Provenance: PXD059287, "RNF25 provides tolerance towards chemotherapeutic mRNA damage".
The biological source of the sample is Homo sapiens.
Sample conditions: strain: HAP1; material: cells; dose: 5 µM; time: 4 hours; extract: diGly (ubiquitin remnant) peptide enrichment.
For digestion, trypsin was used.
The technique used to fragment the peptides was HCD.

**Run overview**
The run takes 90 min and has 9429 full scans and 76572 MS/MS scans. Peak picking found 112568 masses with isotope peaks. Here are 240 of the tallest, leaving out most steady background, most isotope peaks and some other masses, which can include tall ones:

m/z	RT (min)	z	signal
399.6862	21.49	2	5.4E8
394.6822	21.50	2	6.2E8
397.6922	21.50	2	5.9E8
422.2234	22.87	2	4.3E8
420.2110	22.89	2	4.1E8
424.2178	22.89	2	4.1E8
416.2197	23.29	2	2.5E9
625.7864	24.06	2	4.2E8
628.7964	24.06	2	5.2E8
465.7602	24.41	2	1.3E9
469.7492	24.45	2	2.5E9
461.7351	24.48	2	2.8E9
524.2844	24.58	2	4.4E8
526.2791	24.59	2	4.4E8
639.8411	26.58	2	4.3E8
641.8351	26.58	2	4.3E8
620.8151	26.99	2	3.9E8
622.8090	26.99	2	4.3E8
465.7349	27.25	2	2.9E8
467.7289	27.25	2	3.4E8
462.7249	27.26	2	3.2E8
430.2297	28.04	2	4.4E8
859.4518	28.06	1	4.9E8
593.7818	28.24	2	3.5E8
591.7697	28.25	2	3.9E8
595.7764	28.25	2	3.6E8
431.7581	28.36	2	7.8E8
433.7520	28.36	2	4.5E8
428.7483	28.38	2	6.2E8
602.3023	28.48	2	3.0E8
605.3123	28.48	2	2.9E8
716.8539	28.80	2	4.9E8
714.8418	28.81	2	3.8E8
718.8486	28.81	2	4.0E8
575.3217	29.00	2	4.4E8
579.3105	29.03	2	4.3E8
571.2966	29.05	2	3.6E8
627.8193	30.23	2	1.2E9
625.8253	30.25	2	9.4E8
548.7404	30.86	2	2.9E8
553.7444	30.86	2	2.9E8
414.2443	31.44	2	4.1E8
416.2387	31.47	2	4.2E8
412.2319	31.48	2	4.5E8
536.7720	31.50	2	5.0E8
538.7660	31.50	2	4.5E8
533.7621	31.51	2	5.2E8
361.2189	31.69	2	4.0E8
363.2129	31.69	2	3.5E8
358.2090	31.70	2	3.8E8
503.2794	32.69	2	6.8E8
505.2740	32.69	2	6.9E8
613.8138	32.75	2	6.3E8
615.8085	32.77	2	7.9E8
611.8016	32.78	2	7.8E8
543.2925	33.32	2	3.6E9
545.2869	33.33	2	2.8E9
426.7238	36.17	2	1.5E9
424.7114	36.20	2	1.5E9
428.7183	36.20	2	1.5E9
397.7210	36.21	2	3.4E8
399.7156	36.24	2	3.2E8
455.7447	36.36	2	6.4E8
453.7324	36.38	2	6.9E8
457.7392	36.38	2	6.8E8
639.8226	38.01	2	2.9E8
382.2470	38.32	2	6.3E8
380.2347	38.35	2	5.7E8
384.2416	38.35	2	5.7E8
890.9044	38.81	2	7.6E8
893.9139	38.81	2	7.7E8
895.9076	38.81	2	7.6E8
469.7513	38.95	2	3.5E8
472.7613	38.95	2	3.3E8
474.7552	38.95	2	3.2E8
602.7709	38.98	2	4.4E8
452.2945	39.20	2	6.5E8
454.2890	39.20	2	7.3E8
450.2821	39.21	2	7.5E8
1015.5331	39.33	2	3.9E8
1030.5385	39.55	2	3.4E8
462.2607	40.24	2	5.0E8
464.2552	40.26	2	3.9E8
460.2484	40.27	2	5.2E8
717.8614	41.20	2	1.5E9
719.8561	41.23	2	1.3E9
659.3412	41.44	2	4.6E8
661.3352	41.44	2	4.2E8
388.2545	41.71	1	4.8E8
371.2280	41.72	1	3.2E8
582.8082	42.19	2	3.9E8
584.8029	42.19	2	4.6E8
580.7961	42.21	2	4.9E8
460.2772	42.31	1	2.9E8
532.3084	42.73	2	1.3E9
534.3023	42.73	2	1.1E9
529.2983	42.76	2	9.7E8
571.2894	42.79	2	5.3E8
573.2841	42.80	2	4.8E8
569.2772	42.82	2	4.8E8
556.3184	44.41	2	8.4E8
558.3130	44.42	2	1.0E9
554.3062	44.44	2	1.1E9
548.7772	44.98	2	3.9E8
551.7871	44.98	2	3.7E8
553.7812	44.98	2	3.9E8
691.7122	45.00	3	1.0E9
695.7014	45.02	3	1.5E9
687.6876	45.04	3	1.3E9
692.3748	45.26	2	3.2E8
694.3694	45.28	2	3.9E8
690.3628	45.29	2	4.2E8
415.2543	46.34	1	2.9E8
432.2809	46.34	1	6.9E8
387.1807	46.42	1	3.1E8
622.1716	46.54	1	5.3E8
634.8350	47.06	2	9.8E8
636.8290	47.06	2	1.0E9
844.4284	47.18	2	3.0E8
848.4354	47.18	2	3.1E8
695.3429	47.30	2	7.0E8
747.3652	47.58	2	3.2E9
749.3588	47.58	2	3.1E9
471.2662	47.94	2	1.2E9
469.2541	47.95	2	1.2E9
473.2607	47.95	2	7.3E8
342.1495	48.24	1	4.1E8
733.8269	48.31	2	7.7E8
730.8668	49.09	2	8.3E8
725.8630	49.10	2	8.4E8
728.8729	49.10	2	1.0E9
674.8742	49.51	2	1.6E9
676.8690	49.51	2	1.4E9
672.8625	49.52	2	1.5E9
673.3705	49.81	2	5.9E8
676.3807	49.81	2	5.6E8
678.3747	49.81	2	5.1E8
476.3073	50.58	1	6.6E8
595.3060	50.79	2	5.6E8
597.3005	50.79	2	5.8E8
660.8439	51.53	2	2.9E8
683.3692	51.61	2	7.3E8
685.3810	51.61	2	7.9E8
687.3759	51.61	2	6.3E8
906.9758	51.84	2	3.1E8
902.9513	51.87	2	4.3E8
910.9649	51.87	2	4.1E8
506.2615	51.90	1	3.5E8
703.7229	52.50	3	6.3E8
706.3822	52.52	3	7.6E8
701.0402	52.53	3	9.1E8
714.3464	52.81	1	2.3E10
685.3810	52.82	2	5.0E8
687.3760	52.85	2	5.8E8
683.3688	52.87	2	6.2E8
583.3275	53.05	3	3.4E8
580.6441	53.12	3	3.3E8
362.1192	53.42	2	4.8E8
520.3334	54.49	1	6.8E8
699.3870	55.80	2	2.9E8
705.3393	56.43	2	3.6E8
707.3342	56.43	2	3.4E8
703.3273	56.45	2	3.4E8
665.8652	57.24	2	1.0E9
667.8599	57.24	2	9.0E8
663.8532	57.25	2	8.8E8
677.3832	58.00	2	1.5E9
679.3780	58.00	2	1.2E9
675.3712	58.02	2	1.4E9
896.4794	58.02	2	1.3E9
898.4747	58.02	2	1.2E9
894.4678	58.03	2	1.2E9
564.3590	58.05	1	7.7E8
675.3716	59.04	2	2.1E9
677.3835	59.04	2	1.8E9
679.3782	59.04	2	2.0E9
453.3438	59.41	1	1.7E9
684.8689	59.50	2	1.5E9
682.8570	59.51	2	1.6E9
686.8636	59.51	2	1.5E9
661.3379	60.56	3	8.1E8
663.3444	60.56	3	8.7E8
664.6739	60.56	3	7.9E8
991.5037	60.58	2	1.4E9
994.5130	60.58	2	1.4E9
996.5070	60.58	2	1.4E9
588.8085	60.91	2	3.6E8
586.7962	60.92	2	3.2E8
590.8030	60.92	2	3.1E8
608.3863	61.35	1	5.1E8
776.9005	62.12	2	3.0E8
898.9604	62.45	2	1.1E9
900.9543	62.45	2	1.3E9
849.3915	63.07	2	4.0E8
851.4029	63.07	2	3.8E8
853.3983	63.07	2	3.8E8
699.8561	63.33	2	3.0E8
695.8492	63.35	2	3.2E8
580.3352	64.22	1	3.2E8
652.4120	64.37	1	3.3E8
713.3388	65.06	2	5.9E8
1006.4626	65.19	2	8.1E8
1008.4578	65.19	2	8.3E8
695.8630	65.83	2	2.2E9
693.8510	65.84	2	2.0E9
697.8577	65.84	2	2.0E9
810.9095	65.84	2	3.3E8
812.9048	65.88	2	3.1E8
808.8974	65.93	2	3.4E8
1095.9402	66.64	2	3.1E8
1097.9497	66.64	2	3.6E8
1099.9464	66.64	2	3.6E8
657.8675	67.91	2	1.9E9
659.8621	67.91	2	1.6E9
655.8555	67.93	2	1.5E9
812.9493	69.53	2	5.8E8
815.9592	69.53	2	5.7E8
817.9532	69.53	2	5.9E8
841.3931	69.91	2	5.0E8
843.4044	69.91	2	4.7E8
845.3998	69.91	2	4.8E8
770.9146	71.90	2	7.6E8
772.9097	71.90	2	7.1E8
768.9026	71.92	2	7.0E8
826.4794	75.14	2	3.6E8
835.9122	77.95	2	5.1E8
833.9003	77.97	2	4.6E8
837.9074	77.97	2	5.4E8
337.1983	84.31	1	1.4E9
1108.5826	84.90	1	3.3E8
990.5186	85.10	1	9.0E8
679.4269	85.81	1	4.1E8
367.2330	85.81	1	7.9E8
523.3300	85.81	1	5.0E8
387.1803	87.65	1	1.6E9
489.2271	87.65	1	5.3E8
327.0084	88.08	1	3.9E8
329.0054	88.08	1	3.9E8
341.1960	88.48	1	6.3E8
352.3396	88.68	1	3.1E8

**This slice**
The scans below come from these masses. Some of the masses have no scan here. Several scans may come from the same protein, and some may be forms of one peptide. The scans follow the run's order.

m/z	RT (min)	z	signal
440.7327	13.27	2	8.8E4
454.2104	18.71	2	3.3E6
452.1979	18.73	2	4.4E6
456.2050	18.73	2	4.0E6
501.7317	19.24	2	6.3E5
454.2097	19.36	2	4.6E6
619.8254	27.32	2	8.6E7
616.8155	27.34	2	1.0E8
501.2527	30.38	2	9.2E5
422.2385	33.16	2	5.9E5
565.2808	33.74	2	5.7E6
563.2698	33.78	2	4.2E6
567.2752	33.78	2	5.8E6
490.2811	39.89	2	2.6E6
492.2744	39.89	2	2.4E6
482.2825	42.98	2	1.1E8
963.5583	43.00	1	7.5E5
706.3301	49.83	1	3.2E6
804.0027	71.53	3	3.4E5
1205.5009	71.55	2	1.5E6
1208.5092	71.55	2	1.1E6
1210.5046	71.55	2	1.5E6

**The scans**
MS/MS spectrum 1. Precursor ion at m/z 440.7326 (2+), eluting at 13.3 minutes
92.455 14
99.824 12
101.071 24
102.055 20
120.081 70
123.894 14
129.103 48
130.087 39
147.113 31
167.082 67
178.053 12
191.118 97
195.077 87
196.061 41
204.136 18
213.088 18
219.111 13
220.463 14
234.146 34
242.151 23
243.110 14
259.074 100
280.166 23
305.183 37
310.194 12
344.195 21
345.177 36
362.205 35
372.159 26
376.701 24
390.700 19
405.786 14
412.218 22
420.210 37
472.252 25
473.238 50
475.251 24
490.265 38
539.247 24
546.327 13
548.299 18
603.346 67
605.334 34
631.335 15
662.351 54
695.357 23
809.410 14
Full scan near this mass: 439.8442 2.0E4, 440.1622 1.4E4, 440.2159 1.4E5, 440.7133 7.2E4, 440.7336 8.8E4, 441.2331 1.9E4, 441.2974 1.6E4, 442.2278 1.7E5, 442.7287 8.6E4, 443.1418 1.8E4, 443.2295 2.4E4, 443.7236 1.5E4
Annotation: 147.113 y1, 204.136 y2, 305.183 y3, 420.210 y4, 662.351 y5, 809.410 y6, 219.111 b2, 129.103 y1-H2O, 130.087 y1-NH3, 191.118 a2, 120.081 imm F
Likeliest peptide: AFK(gg)DTGK (secure, 99%)

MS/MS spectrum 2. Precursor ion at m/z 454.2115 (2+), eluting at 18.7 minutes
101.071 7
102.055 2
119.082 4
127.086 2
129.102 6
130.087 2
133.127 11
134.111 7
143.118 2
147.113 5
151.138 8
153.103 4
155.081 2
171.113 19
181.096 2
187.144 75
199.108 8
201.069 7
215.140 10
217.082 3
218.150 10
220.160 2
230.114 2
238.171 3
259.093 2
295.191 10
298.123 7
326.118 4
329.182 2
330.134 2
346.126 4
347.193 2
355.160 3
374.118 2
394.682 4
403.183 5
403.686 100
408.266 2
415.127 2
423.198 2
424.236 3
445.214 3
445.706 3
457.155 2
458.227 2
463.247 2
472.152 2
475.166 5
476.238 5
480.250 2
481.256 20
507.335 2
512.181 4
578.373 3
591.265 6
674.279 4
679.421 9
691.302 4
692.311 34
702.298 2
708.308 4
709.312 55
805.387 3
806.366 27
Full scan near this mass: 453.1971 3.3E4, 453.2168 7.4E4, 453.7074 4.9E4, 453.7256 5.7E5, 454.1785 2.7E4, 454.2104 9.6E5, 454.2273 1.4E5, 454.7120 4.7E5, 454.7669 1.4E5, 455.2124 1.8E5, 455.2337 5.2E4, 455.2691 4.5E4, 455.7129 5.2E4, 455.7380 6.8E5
Annotation: 151.138 y1, 238.171 y2, 295.191 y3, 424.236 y4, 481.256 y5, 709.312 y6, 355.160 y6 2+, 806.366 y7, 403.686 y7 2+, 199.108 b2, 133.127 y1-H2O, 134.111 y1-NH3, 220.160 y2-H2O, 463.247 y5-H2O, 691.302 y6-H2O, 394.682 y7-H2O 2+, 181.096 b2-H2O, 171.113 a2, 298.123 internal PC[+125.0477]-CO, 326.118 internal PC[+125.0477], 415.127 internal C[+125.0477]GE, 472.152 internal C[+125.0477]GEG, 512.181 internal PC[+125.0477]GE, 102.055 imm E
Likeliest peptide: TPC[+125.0477]GEGSK[+4.0251] (probable, 90%)

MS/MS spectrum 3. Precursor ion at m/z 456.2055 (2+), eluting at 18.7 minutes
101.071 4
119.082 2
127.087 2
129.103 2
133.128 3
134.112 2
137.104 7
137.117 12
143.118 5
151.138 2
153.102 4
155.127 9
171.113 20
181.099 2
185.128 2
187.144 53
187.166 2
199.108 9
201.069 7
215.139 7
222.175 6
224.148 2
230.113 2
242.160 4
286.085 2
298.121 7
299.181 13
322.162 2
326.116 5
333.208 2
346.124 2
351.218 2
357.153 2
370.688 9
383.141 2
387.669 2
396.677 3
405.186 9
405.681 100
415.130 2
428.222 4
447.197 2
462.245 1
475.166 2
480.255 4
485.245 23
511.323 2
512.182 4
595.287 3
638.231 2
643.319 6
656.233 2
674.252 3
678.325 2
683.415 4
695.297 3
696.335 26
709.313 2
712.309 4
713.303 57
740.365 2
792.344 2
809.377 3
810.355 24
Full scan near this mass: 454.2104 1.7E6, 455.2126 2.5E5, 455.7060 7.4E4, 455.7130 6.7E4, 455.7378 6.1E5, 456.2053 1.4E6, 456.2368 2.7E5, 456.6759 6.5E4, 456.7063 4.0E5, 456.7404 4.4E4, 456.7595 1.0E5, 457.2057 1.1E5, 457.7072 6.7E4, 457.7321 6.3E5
Against scan 2, the neutral mass is about 3.99 Da heavier. The peaks in common include that scan's b2. Shifted by that mass: scan 2's y1 to 155.127, y2 to 242.160, y3 to 299.181, y4 to 428.222, y5 to 485.245.
Annotation: 155.127 y1, 242.160 y2, 299.181 y3, 428.222 y4, 485.245 y5, 713.303 y6, 357.153 y6 2+, 810.355 y7, 405.681 y7 2+, 199.108 b2, 137.117 y1-H2O, 224.148 y2-H2O, 695.297 y6-H2O, 792.344 y7-H2O, 396.677 y7-H2O 2+, 181.099 b2-H2O, 171.113 a2, 447.197 prec-H2O 2+, 286.085 internal C[+125.0477]G, 298.121 internal PC[+125.0477]-CO, 326.116 internal PC[+125.0477], 383.141 internal PC[+125.0477]G, 415.130 internal C[+125.0477]GE, 512.182 internal PC[+125.0477]GE, 656.233 internal PC[+125.0477]GEGS
Likeliest peptide: TPC[+125.0477]GEGSK[+8.0142] (probable, 90%)

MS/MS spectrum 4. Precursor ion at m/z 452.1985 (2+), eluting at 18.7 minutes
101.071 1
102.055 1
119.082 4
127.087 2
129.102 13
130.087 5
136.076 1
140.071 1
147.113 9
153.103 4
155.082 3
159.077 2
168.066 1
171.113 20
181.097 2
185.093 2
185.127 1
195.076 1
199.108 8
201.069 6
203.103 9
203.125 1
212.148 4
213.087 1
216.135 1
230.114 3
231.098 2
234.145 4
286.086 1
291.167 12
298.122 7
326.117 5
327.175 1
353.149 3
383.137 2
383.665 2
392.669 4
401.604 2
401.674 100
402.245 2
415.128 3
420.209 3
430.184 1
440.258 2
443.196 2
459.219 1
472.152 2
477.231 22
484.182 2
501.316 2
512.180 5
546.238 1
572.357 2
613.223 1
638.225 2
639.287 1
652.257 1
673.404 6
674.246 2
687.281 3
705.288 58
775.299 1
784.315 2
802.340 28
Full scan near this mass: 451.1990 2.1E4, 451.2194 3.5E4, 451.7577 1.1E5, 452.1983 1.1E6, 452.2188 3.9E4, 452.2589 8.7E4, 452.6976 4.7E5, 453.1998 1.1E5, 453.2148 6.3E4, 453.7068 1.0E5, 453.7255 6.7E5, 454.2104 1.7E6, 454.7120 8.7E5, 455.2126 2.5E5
Relative to scan 2, this peptide measures about 4.03 Da lighter. Shared peaks include that scan's b2. Shifted by that mass: scan 2's y1 to 147.113, y2 to 234.145, y3 to 291.167, y4 to 420.209, y5 to 477.231.
Annotation: 147.113 y1, 234.145 y2, 291.167 y3, 420.209 y4, 477.231 y5, 705.288 y6, 353.149 y6 2+, 802.340 y7, 401.674 y7 2+, 199.108 b2, 484.182 b4, 613.223 b5, 129.102 y1-H2O, 130.087 y1-NH3, 216.135 y2-H2O, 459.219 y5-H2O, 230.114 y5-H2O 2+, 687.281 y6-H2O, 392.669 y7-H2O 2+, 181.097 b2-H2O, 171.113 a2, 443.196 prec-H2O 2+, 286.086 internal C[+125.0477]G, 298.122 internal PC[+125.0477]-CO, 326.117 internal PC[+125.0477], 383.137 internal PC[+125.0477]G, 415.128 internal C[+125.0477]GE, 472.152 internal C[+125.0477]GEG, 512.180 internal PC[+125.0477]GE, 102.055 imm E
Likeliest peptide: TPC[+125.0477]GEGSK (probable, 90%)

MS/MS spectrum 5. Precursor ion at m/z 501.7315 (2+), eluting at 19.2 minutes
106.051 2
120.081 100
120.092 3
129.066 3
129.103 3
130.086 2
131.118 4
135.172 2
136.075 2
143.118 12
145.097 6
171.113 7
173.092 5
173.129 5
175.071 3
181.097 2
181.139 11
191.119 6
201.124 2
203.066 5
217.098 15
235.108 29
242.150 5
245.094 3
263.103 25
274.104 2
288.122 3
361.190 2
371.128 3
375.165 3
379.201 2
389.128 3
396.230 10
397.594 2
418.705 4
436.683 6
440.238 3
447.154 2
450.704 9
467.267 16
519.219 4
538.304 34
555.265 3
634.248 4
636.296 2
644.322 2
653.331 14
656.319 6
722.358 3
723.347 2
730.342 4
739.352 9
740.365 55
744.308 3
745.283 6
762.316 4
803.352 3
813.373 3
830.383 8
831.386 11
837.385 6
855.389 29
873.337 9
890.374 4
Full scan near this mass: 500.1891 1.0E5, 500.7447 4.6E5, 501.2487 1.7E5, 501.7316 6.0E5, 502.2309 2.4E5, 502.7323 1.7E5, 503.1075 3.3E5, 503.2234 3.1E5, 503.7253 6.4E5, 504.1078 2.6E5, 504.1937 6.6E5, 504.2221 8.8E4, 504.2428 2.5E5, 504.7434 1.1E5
Annotation: 181.139 y1, 396.230 y3, 467.267 y4, 538.304 y5, 653.331 y6, 740.365 y7, 855.389 y8, 263.103 b2, 379.201 y3-NH3, 722.358 y7-H2O, 837.385 y8-H2O, 245.094 b2-H2O, 447.154 b4-H2O, 235.108 a2, 175.071 internal DS-CO, 203.066 internal DS, 274.104 internal SDA, 389.128 internal DSDA, 120.081 imm F
Likeliest peptide: FDSDAASQR(+6) (secure, 99%)

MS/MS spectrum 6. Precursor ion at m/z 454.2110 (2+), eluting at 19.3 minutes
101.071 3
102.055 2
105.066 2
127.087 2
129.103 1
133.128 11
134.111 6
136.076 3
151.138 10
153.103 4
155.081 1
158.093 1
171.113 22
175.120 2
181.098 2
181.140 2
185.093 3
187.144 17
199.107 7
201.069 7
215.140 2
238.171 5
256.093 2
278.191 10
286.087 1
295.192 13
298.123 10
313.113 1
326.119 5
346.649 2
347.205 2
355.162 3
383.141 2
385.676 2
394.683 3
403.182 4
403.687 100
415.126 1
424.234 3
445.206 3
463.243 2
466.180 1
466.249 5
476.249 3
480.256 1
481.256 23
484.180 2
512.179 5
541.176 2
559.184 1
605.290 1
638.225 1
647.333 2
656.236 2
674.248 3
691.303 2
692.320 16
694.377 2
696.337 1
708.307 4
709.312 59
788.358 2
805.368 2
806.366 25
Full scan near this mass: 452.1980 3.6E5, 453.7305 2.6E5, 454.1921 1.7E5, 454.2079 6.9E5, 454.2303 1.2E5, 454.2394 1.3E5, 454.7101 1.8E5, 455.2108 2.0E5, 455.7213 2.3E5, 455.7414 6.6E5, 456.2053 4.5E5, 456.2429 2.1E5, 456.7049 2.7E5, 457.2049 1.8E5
Same precursor as scan 2. Shared peaks include scan 2's y2, y3, y4, y5, y6, y6 2+, y7 and y7 2+.
Annotation: 151.138 y1, 238.171 y2, 295.192 y3, 424.234 y4, 481.256 y5, 709.312 y6, 355.162 y6 2+, 806.366 y7, 403.687 y7 2+, 199.107 b2, 133.128 y1-H2O, 134.111 y1-NH3, 463.243 y5-H2O, 691.303 y6-H2O, 346.649 y6-NH3 2+, 788.358 y7-H2O, 394.683 y7-H2O 2+, 181.098 b2-H2O, 466.180 b4-H2O, 171.113 a2, 445.206 prec-H2O 2+, 286.087 internal C[+125.0477]G, 298.123 internal PC[+125.0477]-CO, 326.119 internal PC[+125.0477], 383.141 internal PC[+125.0477]G, 415.126 internal C[+125.0477]GE, 512.179 internal PC[+125.0477]GE, 656.236 internal PC[+125.0477]GEGS, 102.055 imm E
Likeliest peptide: TPC[+125.0477]GEGSK[+4.0251] (probable, 90%)

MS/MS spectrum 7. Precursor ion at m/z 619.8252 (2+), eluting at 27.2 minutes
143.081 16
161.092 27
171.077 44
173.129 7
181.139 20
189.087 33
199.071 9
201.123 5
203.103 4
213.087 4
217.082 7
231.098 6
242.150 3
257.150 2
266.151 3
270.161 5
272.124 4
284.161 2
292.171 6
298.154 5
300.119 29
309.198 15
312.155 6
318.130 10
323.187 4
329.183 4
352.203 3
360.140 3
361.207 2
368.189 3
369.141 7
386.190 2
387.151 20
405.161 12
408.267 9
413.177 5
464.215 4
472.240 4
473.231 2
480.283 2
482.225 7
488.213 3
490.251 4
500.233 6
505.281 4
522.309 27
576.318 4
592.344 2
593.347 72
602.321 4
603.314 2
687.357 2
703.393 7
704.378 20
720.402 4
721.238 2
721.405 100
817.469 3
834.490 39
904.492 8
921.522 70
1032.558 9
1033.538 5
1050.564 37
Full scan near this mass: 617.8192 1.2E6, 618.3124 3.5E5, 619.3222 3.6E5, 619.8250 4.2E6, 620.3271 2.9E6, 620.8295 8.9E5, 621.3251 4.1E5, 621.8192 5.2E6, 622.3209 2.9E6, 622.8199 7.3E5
Annotation: 181.139 y1, 309.198 y2, 408.267 y3, 522.309 y4, 593.347 y5, 721.405 y6, 361.207 y6 2+, 834.490 y7, 921.522 y8, 1050.564 y9, 189.087 b2, 318.130 b3, 405.161 b4, 292.171 y2-NH3, 505.281 y4-NH3, 704.378 y6-NH3, 817.469 y7-NH3, 904.492 y8-NH3, 1032.558 y9-H2O, 1033.538 y9-NH3, 171.077 b2-H2O, 300.119 b3-H2O, 387.151 b4-H2O, 500.233 b5-H2O, 161.092 a2, 173.129 internal SL-CO, 199.071 internal ES-H2O, 201.123 internal SL, 203.103 internal TE-CO, 213.087 internal TE-H2O, 217.082 internal ES, 231.098 internal TE, 242.150 internal LQ, 329.183 internal SLQ
Likeliest peptide: STESLQANVQR(+6) (secure, 99%)

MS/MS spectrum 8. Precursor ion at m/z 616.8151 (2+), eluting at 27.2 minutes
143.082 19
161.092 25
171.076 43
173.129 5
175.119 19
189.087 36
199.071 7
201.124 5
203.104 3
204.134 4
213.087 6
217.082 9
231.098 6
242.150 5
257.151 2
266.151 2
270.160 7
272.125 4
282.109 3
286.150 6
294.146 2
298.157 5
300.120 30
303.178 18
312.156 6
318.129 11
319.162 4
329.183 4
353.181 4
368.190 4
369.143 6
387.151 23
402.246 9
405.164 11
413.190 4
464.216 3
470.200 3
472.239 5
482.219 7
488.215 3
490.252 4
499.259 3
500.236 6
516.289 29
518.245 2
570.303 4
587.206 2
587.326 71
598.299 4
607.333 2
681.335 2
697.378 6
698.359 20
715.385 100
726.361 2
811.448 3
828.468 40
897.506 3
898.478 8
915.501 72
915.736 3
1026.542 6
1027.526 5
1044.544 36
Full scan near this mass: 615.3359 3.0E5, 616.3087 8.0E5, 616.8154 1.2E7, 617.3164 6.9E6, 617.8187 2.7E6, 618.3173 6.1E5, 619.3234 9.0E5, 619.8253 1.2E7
Relative to scan 7, the neutral mass is about 6.02 Da lighter. Shared peaks include that scan's b2, b3 and b4. Moved by the same mass: scan 7's y1 to 175.119, y2 to 303.178, y3 to 402.246, y4 to 516.289, y5 to 587.326.
Annotation: 175.119 y1, 303.178 y2, 402.246 y3, 516.289 y4, 587.326 y5, 715.385 y6, 828.468 y7, 915.501 y8, 1044.544 y9, 189.087 b2, 318.129 b3, 405.164 b4, 518.245 b5, 286.150 y2-NH3, 499.259 y4-NH3, 570.303 y5-NH3, 698.359 y6-NH3, 811.448 y7-NH3, 898.478 y8-NH3, 1026.542 y9-H2O, 1027.526 y9-NH3, 171.076 b2-H2O, 300.120 b3-H2O, 387.151 b4-H2O, 500.236 b5-H2O, 161.092 a2, 490.252 a5, 173.129 internal SL-CO, 199.071 internal ES-H2O, 201.124 internal SL, 203.104 internal TE-CO, 213.087 internal TE-H2O, 217.082 internal ES, 231.098 internal TE, 242.150 internal LQ, 329.183 internal SLQ
Likeliest peptide: STESLQANVQR (secure, 99%)

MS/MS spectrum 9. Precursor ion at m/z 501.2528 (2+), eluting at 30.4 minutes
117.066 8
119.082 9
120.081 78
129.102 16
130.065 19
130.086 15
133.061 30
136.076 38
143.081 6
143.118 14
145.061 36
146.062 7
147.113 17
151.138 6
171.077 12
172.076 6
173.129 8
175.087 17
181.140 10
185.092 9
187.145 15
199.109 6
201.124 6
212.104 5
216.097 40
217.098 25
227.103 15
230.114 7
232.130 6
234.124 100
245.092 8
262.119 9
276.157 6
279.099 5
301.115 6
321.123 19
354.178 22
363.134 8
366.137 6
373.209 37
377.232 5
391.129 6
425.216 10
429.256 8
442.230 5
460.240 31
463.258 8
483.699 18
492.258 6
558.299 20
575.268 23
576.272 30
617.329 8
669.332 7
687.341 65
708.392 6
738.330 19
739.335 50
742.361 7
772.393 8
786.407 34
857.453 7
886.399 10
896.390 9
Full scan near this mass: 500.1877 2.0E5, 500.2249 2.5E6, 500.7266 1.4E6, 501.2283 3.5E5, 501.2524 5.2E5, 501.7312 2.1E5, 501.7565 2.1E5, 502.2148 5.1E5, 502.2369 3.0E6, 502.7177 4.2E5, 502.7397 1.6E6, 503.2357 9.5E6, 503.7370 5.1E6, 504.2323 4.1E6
Annotation: 181.140 y1, 429.256 y3, 558.299 y4, 687.341 y5, 786.407 y6, 857.453 y7, 145.061 b2, 216.097 b3, 669.332 y5-H2O, 117.066 a2, 120.081 imm F
Likeliest peptide: SGAVEETFR(+6) (secure, 99%)

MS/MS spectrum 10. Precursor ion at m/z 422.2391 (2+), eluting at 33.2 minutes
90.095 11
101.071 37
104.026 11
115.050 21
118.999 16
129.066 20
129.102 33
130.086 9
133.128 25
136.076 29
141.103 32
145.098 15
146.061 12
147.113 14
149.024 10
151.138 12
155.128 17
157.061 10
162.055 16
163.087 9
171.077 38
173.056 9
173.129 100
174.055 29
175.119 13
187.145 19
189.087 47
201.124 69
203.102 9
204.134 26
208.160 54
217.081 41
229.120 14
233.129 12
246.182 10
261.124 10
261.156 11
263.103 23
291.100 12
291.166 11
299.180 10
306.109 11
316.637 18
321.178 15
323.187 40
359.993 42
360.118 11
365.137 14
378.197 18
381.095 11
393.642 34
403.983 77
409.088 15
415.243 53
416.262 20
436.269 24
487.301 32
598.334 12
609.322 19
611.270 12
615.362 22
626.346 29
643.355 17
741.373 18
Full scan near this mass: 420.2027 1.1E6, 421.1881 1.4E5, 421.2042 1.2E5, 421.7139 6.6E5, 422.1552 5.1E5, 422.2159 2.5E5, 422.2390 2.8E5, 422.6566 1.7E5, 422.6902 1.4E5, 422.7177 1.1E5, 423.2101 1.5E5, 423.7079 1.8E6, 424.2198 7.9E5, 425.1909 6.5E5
Annotation: 175.119 y1, 416.262 y4, 487.301 y5, 615.362 y6, 229.120 b2, 598.334 y6-NH3, 201.124 a2, 101.071 imm Q
Likeliest peptide: DLQAGLAR (uncertain, 50%)

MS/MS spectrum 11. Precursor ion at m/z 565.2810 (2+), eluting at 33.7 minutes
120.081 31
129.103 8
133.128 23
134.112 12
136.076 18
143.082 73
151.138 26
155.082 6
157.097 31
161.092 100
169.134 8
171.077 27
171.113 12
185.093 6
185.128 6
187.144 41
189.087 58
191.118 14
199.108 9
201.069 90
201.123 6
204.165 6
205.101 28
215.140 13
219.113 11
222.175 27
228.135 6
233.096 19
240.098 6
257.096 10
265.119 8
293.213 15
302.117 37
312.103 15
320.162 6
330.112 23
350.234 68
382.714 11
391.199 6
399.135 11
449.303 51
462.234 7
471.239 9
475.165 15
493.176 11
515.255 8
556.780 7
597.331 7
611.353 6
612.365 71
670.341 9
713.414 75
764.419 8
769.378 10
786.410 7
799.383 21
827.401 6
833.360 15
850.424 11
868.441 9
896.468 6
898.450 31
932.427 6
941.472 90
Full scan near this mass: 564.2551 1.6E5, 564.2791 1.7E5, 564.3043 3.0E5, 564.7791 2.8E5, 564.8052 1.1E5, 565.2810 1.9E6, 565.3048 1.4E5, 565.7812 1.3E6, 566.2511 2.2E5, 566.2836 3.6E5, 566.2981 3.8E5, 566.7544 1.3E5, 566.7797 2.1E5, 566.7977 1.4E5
Annotation: 151.138 y1, 222.175 y2, 293.213 y3, 350.234 y4, 449.303 y5, 612.365 y6, 713.414 y7, 941.472 y8, 471.239 y8 2+, 189.087 b2, 133.128 y1-H2O, 134.112 y1-NH3, 204.165 y2-H2O, 462.234 y8-H2O 2+, 171.077 b2-H2O, 399.135 b3-H2O, 161.092 a2, 129.103 internal VG-CO, 143.082 internal AA, 157.097 internal VG, 228.135 internal VGA, 265.119 internal TY, 302.117 internal TC[+125.0477]-CO, 312.103 internal TC[+125.0477]-H2O, 320.162 internal YVG, 330.112 internal TC[+125.0477], 391.199 internal YVGA, 475.165 internal C[+125.0477]TY-H2O, 493.176 internal C[+125.0477]TY, 136.076 imm Y
Likeliest peptide: STC[+125.0477]TYVGAAK[+4.0251] (probable, 90%)

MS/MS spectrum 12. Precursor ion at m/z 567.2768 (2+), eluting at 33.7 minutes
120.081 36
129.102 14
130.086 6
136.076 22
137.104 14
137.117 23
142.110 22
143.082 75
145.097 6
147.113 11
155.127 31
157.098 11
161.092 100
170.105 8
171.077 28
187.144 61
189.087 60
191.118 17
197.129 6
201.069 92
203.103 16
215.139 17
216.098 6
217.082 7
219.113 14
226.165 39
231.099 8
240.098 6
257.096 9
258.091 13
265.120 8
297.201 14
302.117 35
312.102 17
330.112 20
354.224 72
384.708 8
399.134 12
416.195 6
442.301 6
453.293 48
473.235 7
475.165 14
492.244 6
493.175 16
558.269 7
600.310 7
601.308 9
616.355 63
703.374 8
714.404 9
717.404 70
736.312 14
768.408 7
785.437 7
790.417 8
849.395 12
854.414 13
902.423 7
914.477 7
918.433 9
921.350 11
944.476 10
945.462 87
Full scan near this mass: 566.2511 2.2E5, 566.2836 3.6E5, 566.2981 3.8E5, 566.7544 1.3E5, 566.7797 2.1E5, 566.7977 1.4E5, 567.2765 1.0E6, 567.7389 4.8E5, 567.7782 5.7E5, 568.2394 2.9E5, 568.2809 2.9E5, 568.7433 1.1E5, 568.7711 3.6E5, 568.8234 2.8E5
Against scan 11, the neutral mass is about 3.99 Da heavier. The peaks in common include scan 11's b2. Shifted by that mass: that scan's y1 to 155.127, y2 to 226.165, y3 to 297.201, y4 to 354.224, y5 to 453.293.
Annotation: 155.127 y1, 226.165 y2, 297.201 y3, 354.224 y4, 453.293 y5, 616.355 y6, 717.404 y7, 945.462 y8, 473.235 y8 2+, 189.087 b2, 137.117 y1-H2O, 171.077 b2-H2O, 399.134 b3-H2O, 161.092 a2, 558.269 prec-H2O 2+, 129.102 internal VG-CO, 143.082 internal AA, 157.098 internal VG, 265.120 internal TY, 302.117 internal TC[+125.0477]-CO, 312.102 internal TC[+125.0477]-H2O, 330.112 internal TC[+125.0477], 475.165 internal C[+125.0477]TY-H2O, 493.175 internal C[+125.0477]TY, 136.076 imm Y
Likeliest peptide: STC[+125.0477]TYVGAAK[+8.0142] (probable, 90%)

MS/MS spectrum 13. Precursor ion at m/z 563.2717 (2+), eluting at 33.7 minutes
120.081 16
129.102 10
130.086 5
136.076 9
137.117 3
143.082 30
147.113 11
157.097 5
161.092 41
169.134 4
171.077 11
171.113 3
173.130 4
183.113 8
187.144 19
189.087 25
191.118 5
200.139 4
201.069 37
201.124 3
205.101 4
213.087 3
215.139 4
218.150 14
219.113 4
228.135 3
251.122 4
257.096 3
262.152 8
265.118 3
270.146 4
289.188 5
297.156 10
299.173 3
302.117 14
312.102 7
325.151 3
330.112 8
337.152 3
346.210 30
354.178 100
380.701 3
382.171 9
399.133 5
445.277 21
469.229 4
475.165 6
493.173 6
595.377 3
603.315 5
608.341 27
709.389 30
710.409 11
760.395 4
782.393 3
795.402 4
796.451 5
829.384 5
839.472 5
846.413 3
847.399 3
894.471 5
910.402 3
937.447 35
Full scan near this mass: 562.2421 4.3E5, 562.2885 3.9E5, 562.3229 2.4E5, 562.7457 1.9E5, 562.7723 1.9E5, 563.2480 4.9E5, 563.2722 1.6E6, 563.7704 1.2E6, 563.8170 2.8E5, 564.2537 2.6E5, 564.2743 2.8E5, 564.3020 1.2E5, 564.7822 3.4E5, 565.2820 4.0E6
Relative to scan 11, the neutral mass is about 4.02 Da lighter. Recurring here: that scan's b2. Moved by the same mass: that scan's y2 to 218.150, y3 to 289.188, y4 to 346.210, y5 to 445.277, y6 to 608.341.
Annotation: 147.113 y1, 218.150 y2, 289.188 y3, 346.210 y4, 445.277 y5, 608.341 y6, 709.389 y7, 937.447 y8, 469.229 y8 2+, 189.087 b2, 129.102 y1-H2O, 130.086 y1-NH3, 200.139 y2-H2O, 201.124 y2-NH3, 171.077 b2-H2O, 399.133 b3-H2O, 161.092 a2, 228.135 internal VGA, 299.173 internal VGAA, 475.165 internal C[+125.0477]TY-H2O, 493.173 internal C[+125.0477]TY, 136.076 imm Y
Likeliest peptide: STC[+125.0477]TYVGAAK (probable, 90%)

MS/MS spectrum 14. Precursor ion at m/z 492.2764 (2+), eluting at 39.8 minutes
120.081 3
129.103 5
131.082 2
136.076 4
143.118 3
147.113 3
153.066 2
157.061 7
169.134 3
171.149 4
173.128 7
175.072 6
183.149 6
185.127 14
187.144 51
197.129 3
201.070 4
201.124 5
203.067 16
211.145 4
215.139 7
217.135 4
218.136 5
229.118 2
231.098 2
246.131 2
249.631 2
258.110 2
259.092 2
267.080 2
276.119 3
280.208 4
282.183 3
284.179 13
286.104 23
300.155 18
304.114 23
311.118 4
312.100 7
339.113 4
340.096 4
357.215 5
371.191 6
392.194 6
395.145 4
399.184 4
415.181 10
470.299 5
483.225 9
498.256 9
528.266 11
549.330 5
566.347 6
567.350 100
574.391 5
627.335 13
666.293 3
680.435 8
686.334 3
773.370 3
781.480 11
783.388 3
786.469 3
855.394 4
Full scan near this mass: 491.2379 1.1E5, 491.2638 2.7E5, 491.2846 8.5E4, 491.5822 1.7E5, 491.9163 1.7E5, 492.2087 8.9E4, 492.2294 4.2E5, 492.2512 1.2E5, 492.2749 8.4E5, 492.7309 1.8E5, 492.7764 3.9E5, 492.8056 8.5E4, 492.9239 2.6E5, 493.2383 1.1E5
Annotation: 185.127 y1, 357.215 y3, 470.299 y4, 567.350 y5, 284.179 y5 2+, 680.435 y6, 781.480 y7, 203.067 b2, 304.114 b3, 627.335 b6, 286.104 b3-H2O, 399.184 b4-H2O, 175.072 a2, 276.119 a3, 183.149 internal LP-CO, 187.144 internal TL-CO, 197.129 internal TL-H2O, 211.145 internal LP, 215.139 internal TL, 282.183 internal PLA
Likeliest peptide: SDTLPLATR(+10) (secure, 99%)

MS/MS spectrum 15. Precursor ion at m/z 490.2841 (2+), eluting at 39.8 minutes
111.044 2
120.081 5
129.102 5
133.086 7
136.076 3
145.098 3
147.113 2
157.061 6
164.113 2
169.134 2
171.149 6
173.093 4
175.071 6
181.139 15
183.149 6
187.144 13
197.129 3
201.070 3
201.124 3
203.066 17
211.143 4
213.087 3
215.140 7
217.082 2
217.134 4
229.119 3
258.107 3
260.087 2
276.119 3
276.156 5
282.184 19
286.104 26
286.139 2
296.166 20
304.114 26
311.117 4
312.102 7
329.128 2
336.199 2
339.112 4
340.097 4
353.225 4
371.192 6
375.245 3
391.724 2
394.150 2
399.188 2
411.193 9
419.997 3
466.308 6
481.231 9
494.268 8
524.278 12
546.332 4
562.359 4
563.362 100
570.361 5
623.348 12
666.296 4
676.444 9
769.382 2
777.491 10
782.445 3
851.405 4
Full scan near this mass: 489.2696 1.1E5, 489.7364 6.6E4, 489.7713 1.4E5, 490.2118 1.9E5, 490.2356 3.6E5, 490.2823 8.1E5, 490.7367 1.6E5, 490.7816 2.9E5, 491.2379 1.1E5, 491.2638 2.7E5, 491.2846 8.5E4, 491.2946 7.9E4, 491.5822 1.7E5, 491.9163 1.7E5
Relative to scan 14, this peptide measures about 3.98 Da lighter. Shared peaks include that scan's b2 and b3. Moved by the same mass: scan 14's y1 to 181.139, y3 to 353.225, y4 to 466.308, y5 to 563.362, y6 to 676.444.
Annotation: 181.139 y1, 282.184 y2, 353.225 y3, 466.308 y4, 563.362 y5, 676.444 y6, 777.491 y7, 203.066 b2, 304.114 b3, 164.113 y1-NH3, 336.199 y3-NH3, 546.332 y5-NH3, 286.104 b3-H2O, 399.188 b4-H2O, 175.071 a2, 276.119 a3, 145.098 internal AT-CO, 173.093 internal AT, 183.149 internal LP-CO, 187.144 internal TL-CO, 197.129 internal TL-H2O, 211.143 internal LP, 215.140 internal TL, 217.082 internal DT
Likeliest peptide: SDTLPLATR(+6) (probable, 90%)

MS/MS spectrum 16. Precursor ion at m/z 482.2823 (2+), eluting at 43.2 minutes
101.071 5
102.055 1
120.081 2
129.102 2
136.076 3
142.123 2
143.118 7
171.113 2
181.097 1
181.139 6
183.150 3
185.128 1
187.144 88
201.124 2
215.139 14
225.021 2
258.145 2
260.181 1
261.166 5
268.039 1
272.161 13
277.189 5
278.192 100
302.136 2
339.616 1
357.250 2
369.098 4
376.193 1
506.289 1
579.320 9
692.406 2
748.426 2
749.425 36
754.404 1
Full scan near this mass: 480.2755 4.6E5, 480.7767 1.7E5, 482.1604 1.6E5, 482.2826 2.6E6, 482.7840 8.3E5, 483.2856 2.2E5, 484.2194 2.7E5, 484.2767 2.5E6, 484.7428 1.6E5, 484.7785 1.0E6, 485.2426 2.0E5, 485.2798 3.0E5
Annotation: 181.139 y1, 278.192 y2, 579.320 y5, 692.406 y6, 749.425 y7, 215.139 b2, 272.161 b3, 260.181 y2-H2O, 261.166 y2-NH3, 376.193 y3-NH3, 187.144 a2, 143.118 internal IG-CO, 171.113 internal IG, 201.124 internal IS, 258.145 internal GIS, 302.136 internal SVD
Likeliest peptide: TIGISVDPR(+6) (secure, 99%)

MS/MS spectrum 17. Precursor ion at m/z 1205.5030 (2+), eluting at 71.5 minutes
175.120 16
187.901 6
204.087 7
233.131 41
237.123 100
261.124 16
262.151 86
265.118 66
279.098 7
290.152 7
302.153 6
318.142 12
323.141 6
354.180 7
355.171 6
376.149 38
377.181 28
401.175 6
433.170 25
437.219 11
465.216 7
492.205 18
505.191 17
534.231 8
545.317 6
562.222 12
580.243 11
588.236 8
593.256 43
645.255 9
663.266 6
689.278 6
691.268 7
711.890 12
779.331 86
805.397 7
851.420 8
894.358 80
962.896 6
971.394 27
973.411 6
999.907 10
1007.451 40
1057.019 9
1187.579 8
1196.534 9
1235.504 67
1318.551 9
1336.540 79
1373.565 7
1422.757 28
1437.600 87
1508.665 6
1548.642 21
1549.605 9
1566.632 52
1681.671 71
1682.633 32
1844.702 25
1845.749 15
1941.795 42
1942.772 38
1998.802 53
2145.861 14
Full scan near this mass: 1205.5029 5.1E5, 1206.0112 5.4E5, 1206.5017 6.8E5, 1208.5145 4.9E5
Annotation: 175.120 y1, 262.151 y2, 377.181 y3, 492.205 y4, 593.256 y5, 779.331 y6, 894.358 y7, 1007.451 y8, 1235.504 y9, 1336.540 y10, 1437.600 y11, 1566.632 y12, 1681.671 y13, 1844.702 y14, 1941.795 y15, 971.394 y15 2+, 1998.802 y16, 999.907 y16 2+, 2145.861 y17, 265.118 b2, 973.411 b8, 1318.551 y10-H2O, 1548.642 y12-H2O, 1549.605 y12-NH3, 962.896 y15-NH3 2+, 237.123 a2, 233.131 internal PY-CO, 261.124 internal PY, 279.098 internal YD, 376.149 internal PYD, 433.170 internal GPYD, 465.216 internal YFGP, 505.191 internal PYDE
Likeliest peptide: TYFGPYDETTC[+125.0477]IDWTDDSR (probable, 90%)

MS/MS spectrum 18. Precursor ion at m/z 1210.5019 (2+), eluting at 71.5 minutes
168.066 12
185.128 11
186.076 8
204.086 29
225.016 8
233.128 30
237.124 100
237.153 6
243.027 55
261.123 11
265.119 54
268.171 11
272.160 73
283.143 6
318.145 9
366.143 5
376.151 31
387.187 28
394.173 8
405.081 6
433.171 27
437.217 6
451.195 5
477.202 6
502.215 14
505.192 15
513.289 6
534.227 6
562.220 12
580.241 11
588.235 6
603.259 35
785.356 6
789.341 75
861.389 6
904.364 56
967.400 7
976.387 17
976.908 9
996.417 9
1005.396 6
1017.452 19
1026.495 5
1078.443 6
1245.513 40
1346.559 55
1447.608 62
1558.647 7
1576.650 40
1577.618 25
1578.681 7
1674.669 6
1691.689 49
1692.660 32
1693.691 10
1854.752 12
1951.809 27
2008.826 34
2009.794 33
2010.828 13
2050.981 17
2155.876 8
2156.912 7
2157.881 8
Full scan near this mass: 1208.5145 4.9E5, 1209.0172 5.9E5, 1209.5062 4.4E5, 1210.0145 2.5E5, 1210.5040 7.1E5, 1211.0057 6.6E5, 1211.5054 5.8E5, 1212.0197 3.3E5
Compared with scan 17, this peptide measures about 10.00 Da heavier. Shared peaks include that scan's b2. Moved by the same mass: scan 17's y3 to 387.187, y4 to 502.215, y5 to 603.259, y6 to 789.341, y7 to 904.364.
Annotation: 185.128 y1, 272.160 y2, 387.187 y3, 502.215 y4, 603.259 y5, 789.341 y6, 904.364 y7, 1017.452 y8, 1245.513 y9, 1346.559 y10, 1447.608 y11, 1576.650 y12, 1691.689 y13, 1854.752 y14, 1951.809 y15, 976.387 y15 2+, 2008.826 y16, 2155.876 y17, 1078.443 y17 2+, 265.119 b2, 1558.647 y12-H2O, 1674.669 y13-NH3, 967.400 y15-H2O 2+, 394.173 b3-H2O, 451.195 b4-H2O, 237.124 a2, 233.128 internal PY-CO, 261.123 internal PY, 318.145 internal GPY, 376.151 internal PYD, 433.171 internal GPYD, 505.192 internal PYDE
Likeliest peptide: TYFGPYDETTC[+125.0477]IDWTDDSR[+10.0083] (probable, 90%)

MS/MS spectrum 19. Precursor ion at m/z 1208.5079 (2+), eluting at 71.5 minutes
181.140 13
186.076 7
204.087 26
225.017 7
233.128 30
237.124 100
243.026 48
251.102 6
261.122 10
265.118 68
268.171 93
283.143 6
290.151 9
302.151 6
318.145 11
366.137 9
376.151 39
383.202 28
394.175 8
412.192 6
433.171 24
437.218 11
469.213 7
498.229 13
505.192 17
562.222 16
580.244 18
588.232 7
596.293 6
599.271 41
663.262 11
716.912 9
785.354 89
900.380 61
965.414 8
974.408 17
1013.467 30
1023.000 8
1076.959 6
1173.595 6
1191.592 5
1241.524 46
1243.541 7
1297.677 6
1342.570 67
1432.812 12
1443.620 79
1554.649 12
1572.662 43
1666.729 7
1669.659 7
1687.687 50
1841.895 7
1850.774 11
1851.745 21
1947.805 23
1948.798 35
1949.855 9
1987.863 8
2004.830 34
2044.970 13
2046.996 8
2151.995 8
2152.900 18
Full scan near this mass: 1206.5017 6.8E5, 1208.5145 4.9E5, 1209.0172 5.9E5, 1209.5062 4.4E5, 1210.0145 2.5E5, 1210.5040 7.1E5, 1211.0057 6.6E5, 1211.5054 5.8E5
Compared with scan 17, this peptide measures about 6.01 Da heavier. The peaks in common include scan 17's b2. Shifted by that mass: that scan's y5 to 599.271, y6 to 785.354, y7 to 900.380, y8 to 1013.467, y9 to 1241.524.
Annotation: 181.140 y1, 268.171 y2, 383.202 y3, 498.229 y4, 599.271 y5, 785.354 y6, 900.380 y7, 1013.467 y8, 1241.524 y9, 1342.570 y10, 1443.620 y11, 1572.662 y12, 1687.687 y13, 1947.805 y15, 974.408 y15 2+, 2004.830 y16, 265.118 b2, 412.192 b3, 469.213 b4, 1554.649 y12-H2O, 394.175 b3-H2O, 237.124 a2, 233.128 internal PY-CO, 261.122 internal PY, 302.151 internal FGP, 318.145 internal GPY, 376.151 internal PYD, 433.171 internal GPYD, 505.192 internal PYDE, 1948.798 y15 M+1
Likeliest peptide: TYFGPYDETTC[+125.0477]IDWTDDSR[+6.0201] (probable, 90%)

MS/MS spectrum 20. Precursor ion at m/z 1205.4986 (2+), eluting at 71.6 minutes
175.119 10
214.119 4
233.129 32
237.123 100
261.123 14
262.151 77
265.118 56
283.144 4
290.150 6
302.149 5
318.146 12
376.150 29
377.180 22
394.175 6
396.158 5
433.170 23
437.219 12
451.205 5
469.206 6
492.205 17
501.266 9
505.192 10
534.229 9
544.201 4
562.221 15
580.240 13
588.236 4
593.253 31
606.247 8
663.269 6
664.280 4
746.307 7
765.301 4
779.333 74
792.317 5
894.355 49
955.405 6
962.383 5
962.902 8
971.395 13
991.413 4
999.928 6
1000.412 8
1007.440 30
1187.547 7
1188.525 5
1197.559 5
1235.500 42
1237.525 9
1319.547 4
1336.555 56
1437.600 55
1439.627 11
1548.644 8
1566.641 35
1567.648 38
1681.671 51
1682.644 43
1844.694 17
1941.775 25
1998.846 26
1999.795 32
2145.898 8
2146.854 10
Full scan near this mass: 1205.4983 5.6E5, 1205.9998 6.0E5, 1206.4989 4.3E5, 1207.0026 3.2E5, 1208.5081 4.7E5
The same precursor as scan 17 and at about the same time. Shared peaks include that scan's y9, y10, y11, y12, y13, y15, y15 2+ and y17.
Annotation: 175.119 y1, 262.151 y2, 377.180 y3, 492.205 y4, 593.253 y5, 779.333 y6, 894.355 y7, 1007.440 y8, 1235.500 y9, 1336.555 y10, 1437.600 y11, 1566.641 y12, 1681.671 y13, 1941.775 y15, 971.395 y15 2+, 2145.898 y17, 265.118 b2, 469.206 b4, 1548.644 y12-H2O, 962.383 y15-H2O 2+, 394.175 b3-H2O, 451.205 b4-H2O, 237.123 a2, 233.129 internal PY-CO, 261.123 internal PY, 302.149 internal FGP, 318.146 internal GPY, 376.150 internal PYD, 433.170 internal GPYD, 505.192 internal PYDE, 1567.648 y12 M+1
Likeliest peptide: TYFGPYDETTC[+125.0477]IDWTDDSR (probable, 90%)

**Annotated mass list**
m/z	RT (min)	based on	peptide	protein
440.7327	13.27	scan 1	AFK(gg)DTGK	RPS20
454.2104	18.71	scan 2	TPC[+125.0477]GEGSK[+4.0251]	RPS20
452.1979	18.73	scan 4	TPC[+125.0477]GEGSK	RPS20
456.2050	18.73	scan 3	TPC[+125.0477]GEGSK[+8.0142]	RPS20
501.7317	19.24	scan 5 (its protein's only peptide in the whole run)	FDSDAASQR(+6)	HLA-A (rests on one peptide)
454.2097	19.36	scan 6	TPC[+125.0477]GEGSK[+4.0251]	RPS20
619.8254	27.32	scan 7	STESLQANVQR(+6)	RPL13
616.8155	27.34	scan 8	STESLQANVQR	RPL13
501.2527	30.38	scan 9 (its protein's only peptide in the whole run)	SGAVEETFR(+6)	HSDL2 (rests on one peptide)
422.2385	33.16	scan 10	DLQAGLAR (uncertain)	-
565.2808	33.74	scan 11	STC[+125.0477]TYVGAAK[+4.0251]	GMPR (or a close relative)
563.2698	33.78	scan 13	STC[+125.0477]TYVGAAK	GMPR (or a close relative)
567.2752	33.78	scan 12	STC[+125.0477]TYVGAAK[+8.0142]	GMPR (or a close relative)
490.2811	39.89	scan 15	SDTLPLATR(+6)	PWP2
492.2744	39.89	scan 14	SDTLPLATR(+10)	PWP2
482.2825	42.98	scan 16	TIGISVDPR(+6)	RPL13
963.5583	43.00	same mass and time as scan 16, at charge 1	TIGISVDPR(+6)	RPL13
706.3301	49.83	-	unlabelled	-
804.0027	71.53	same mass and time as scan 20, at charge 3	TYFGPYDETTC[+125.0477]IDWTDDSR	PWP2
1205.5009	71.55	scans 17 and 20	TYFGPYDETTC[+125.0477]IDWTDDSR	PWP2
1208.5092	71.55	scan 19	TYFGPYDETTC[+125.0477]IDWTDDSR[+6.0201]	PWP2
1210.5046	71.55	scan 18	TYFGPYDETTC[+125.0477]IDWTDDSR[+10.0083]	PWP2

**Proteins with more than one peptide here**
- Scans 1, 2, 3, 4 and 6: 2 peptides of Small ribosomal subunit protein uS10 (RPS20, P60866). These scans cover residues 2-8 and 68-75 of its 119 residues.
- Scans 7, 8 and 16: 2 peptides of Large ribosomal subunit protein eL13 (RPL13, P26373). These scans cover residues 93-101 and 106-116 of its 211 residues.
- Scans 14, 15, 17, 18, 19 and 20: 2 peptides of Periodic tryptophan protein 2 homolog (PWP2, Q15269). These scans cover residues 47-55 and 139-157 of its 919 residues.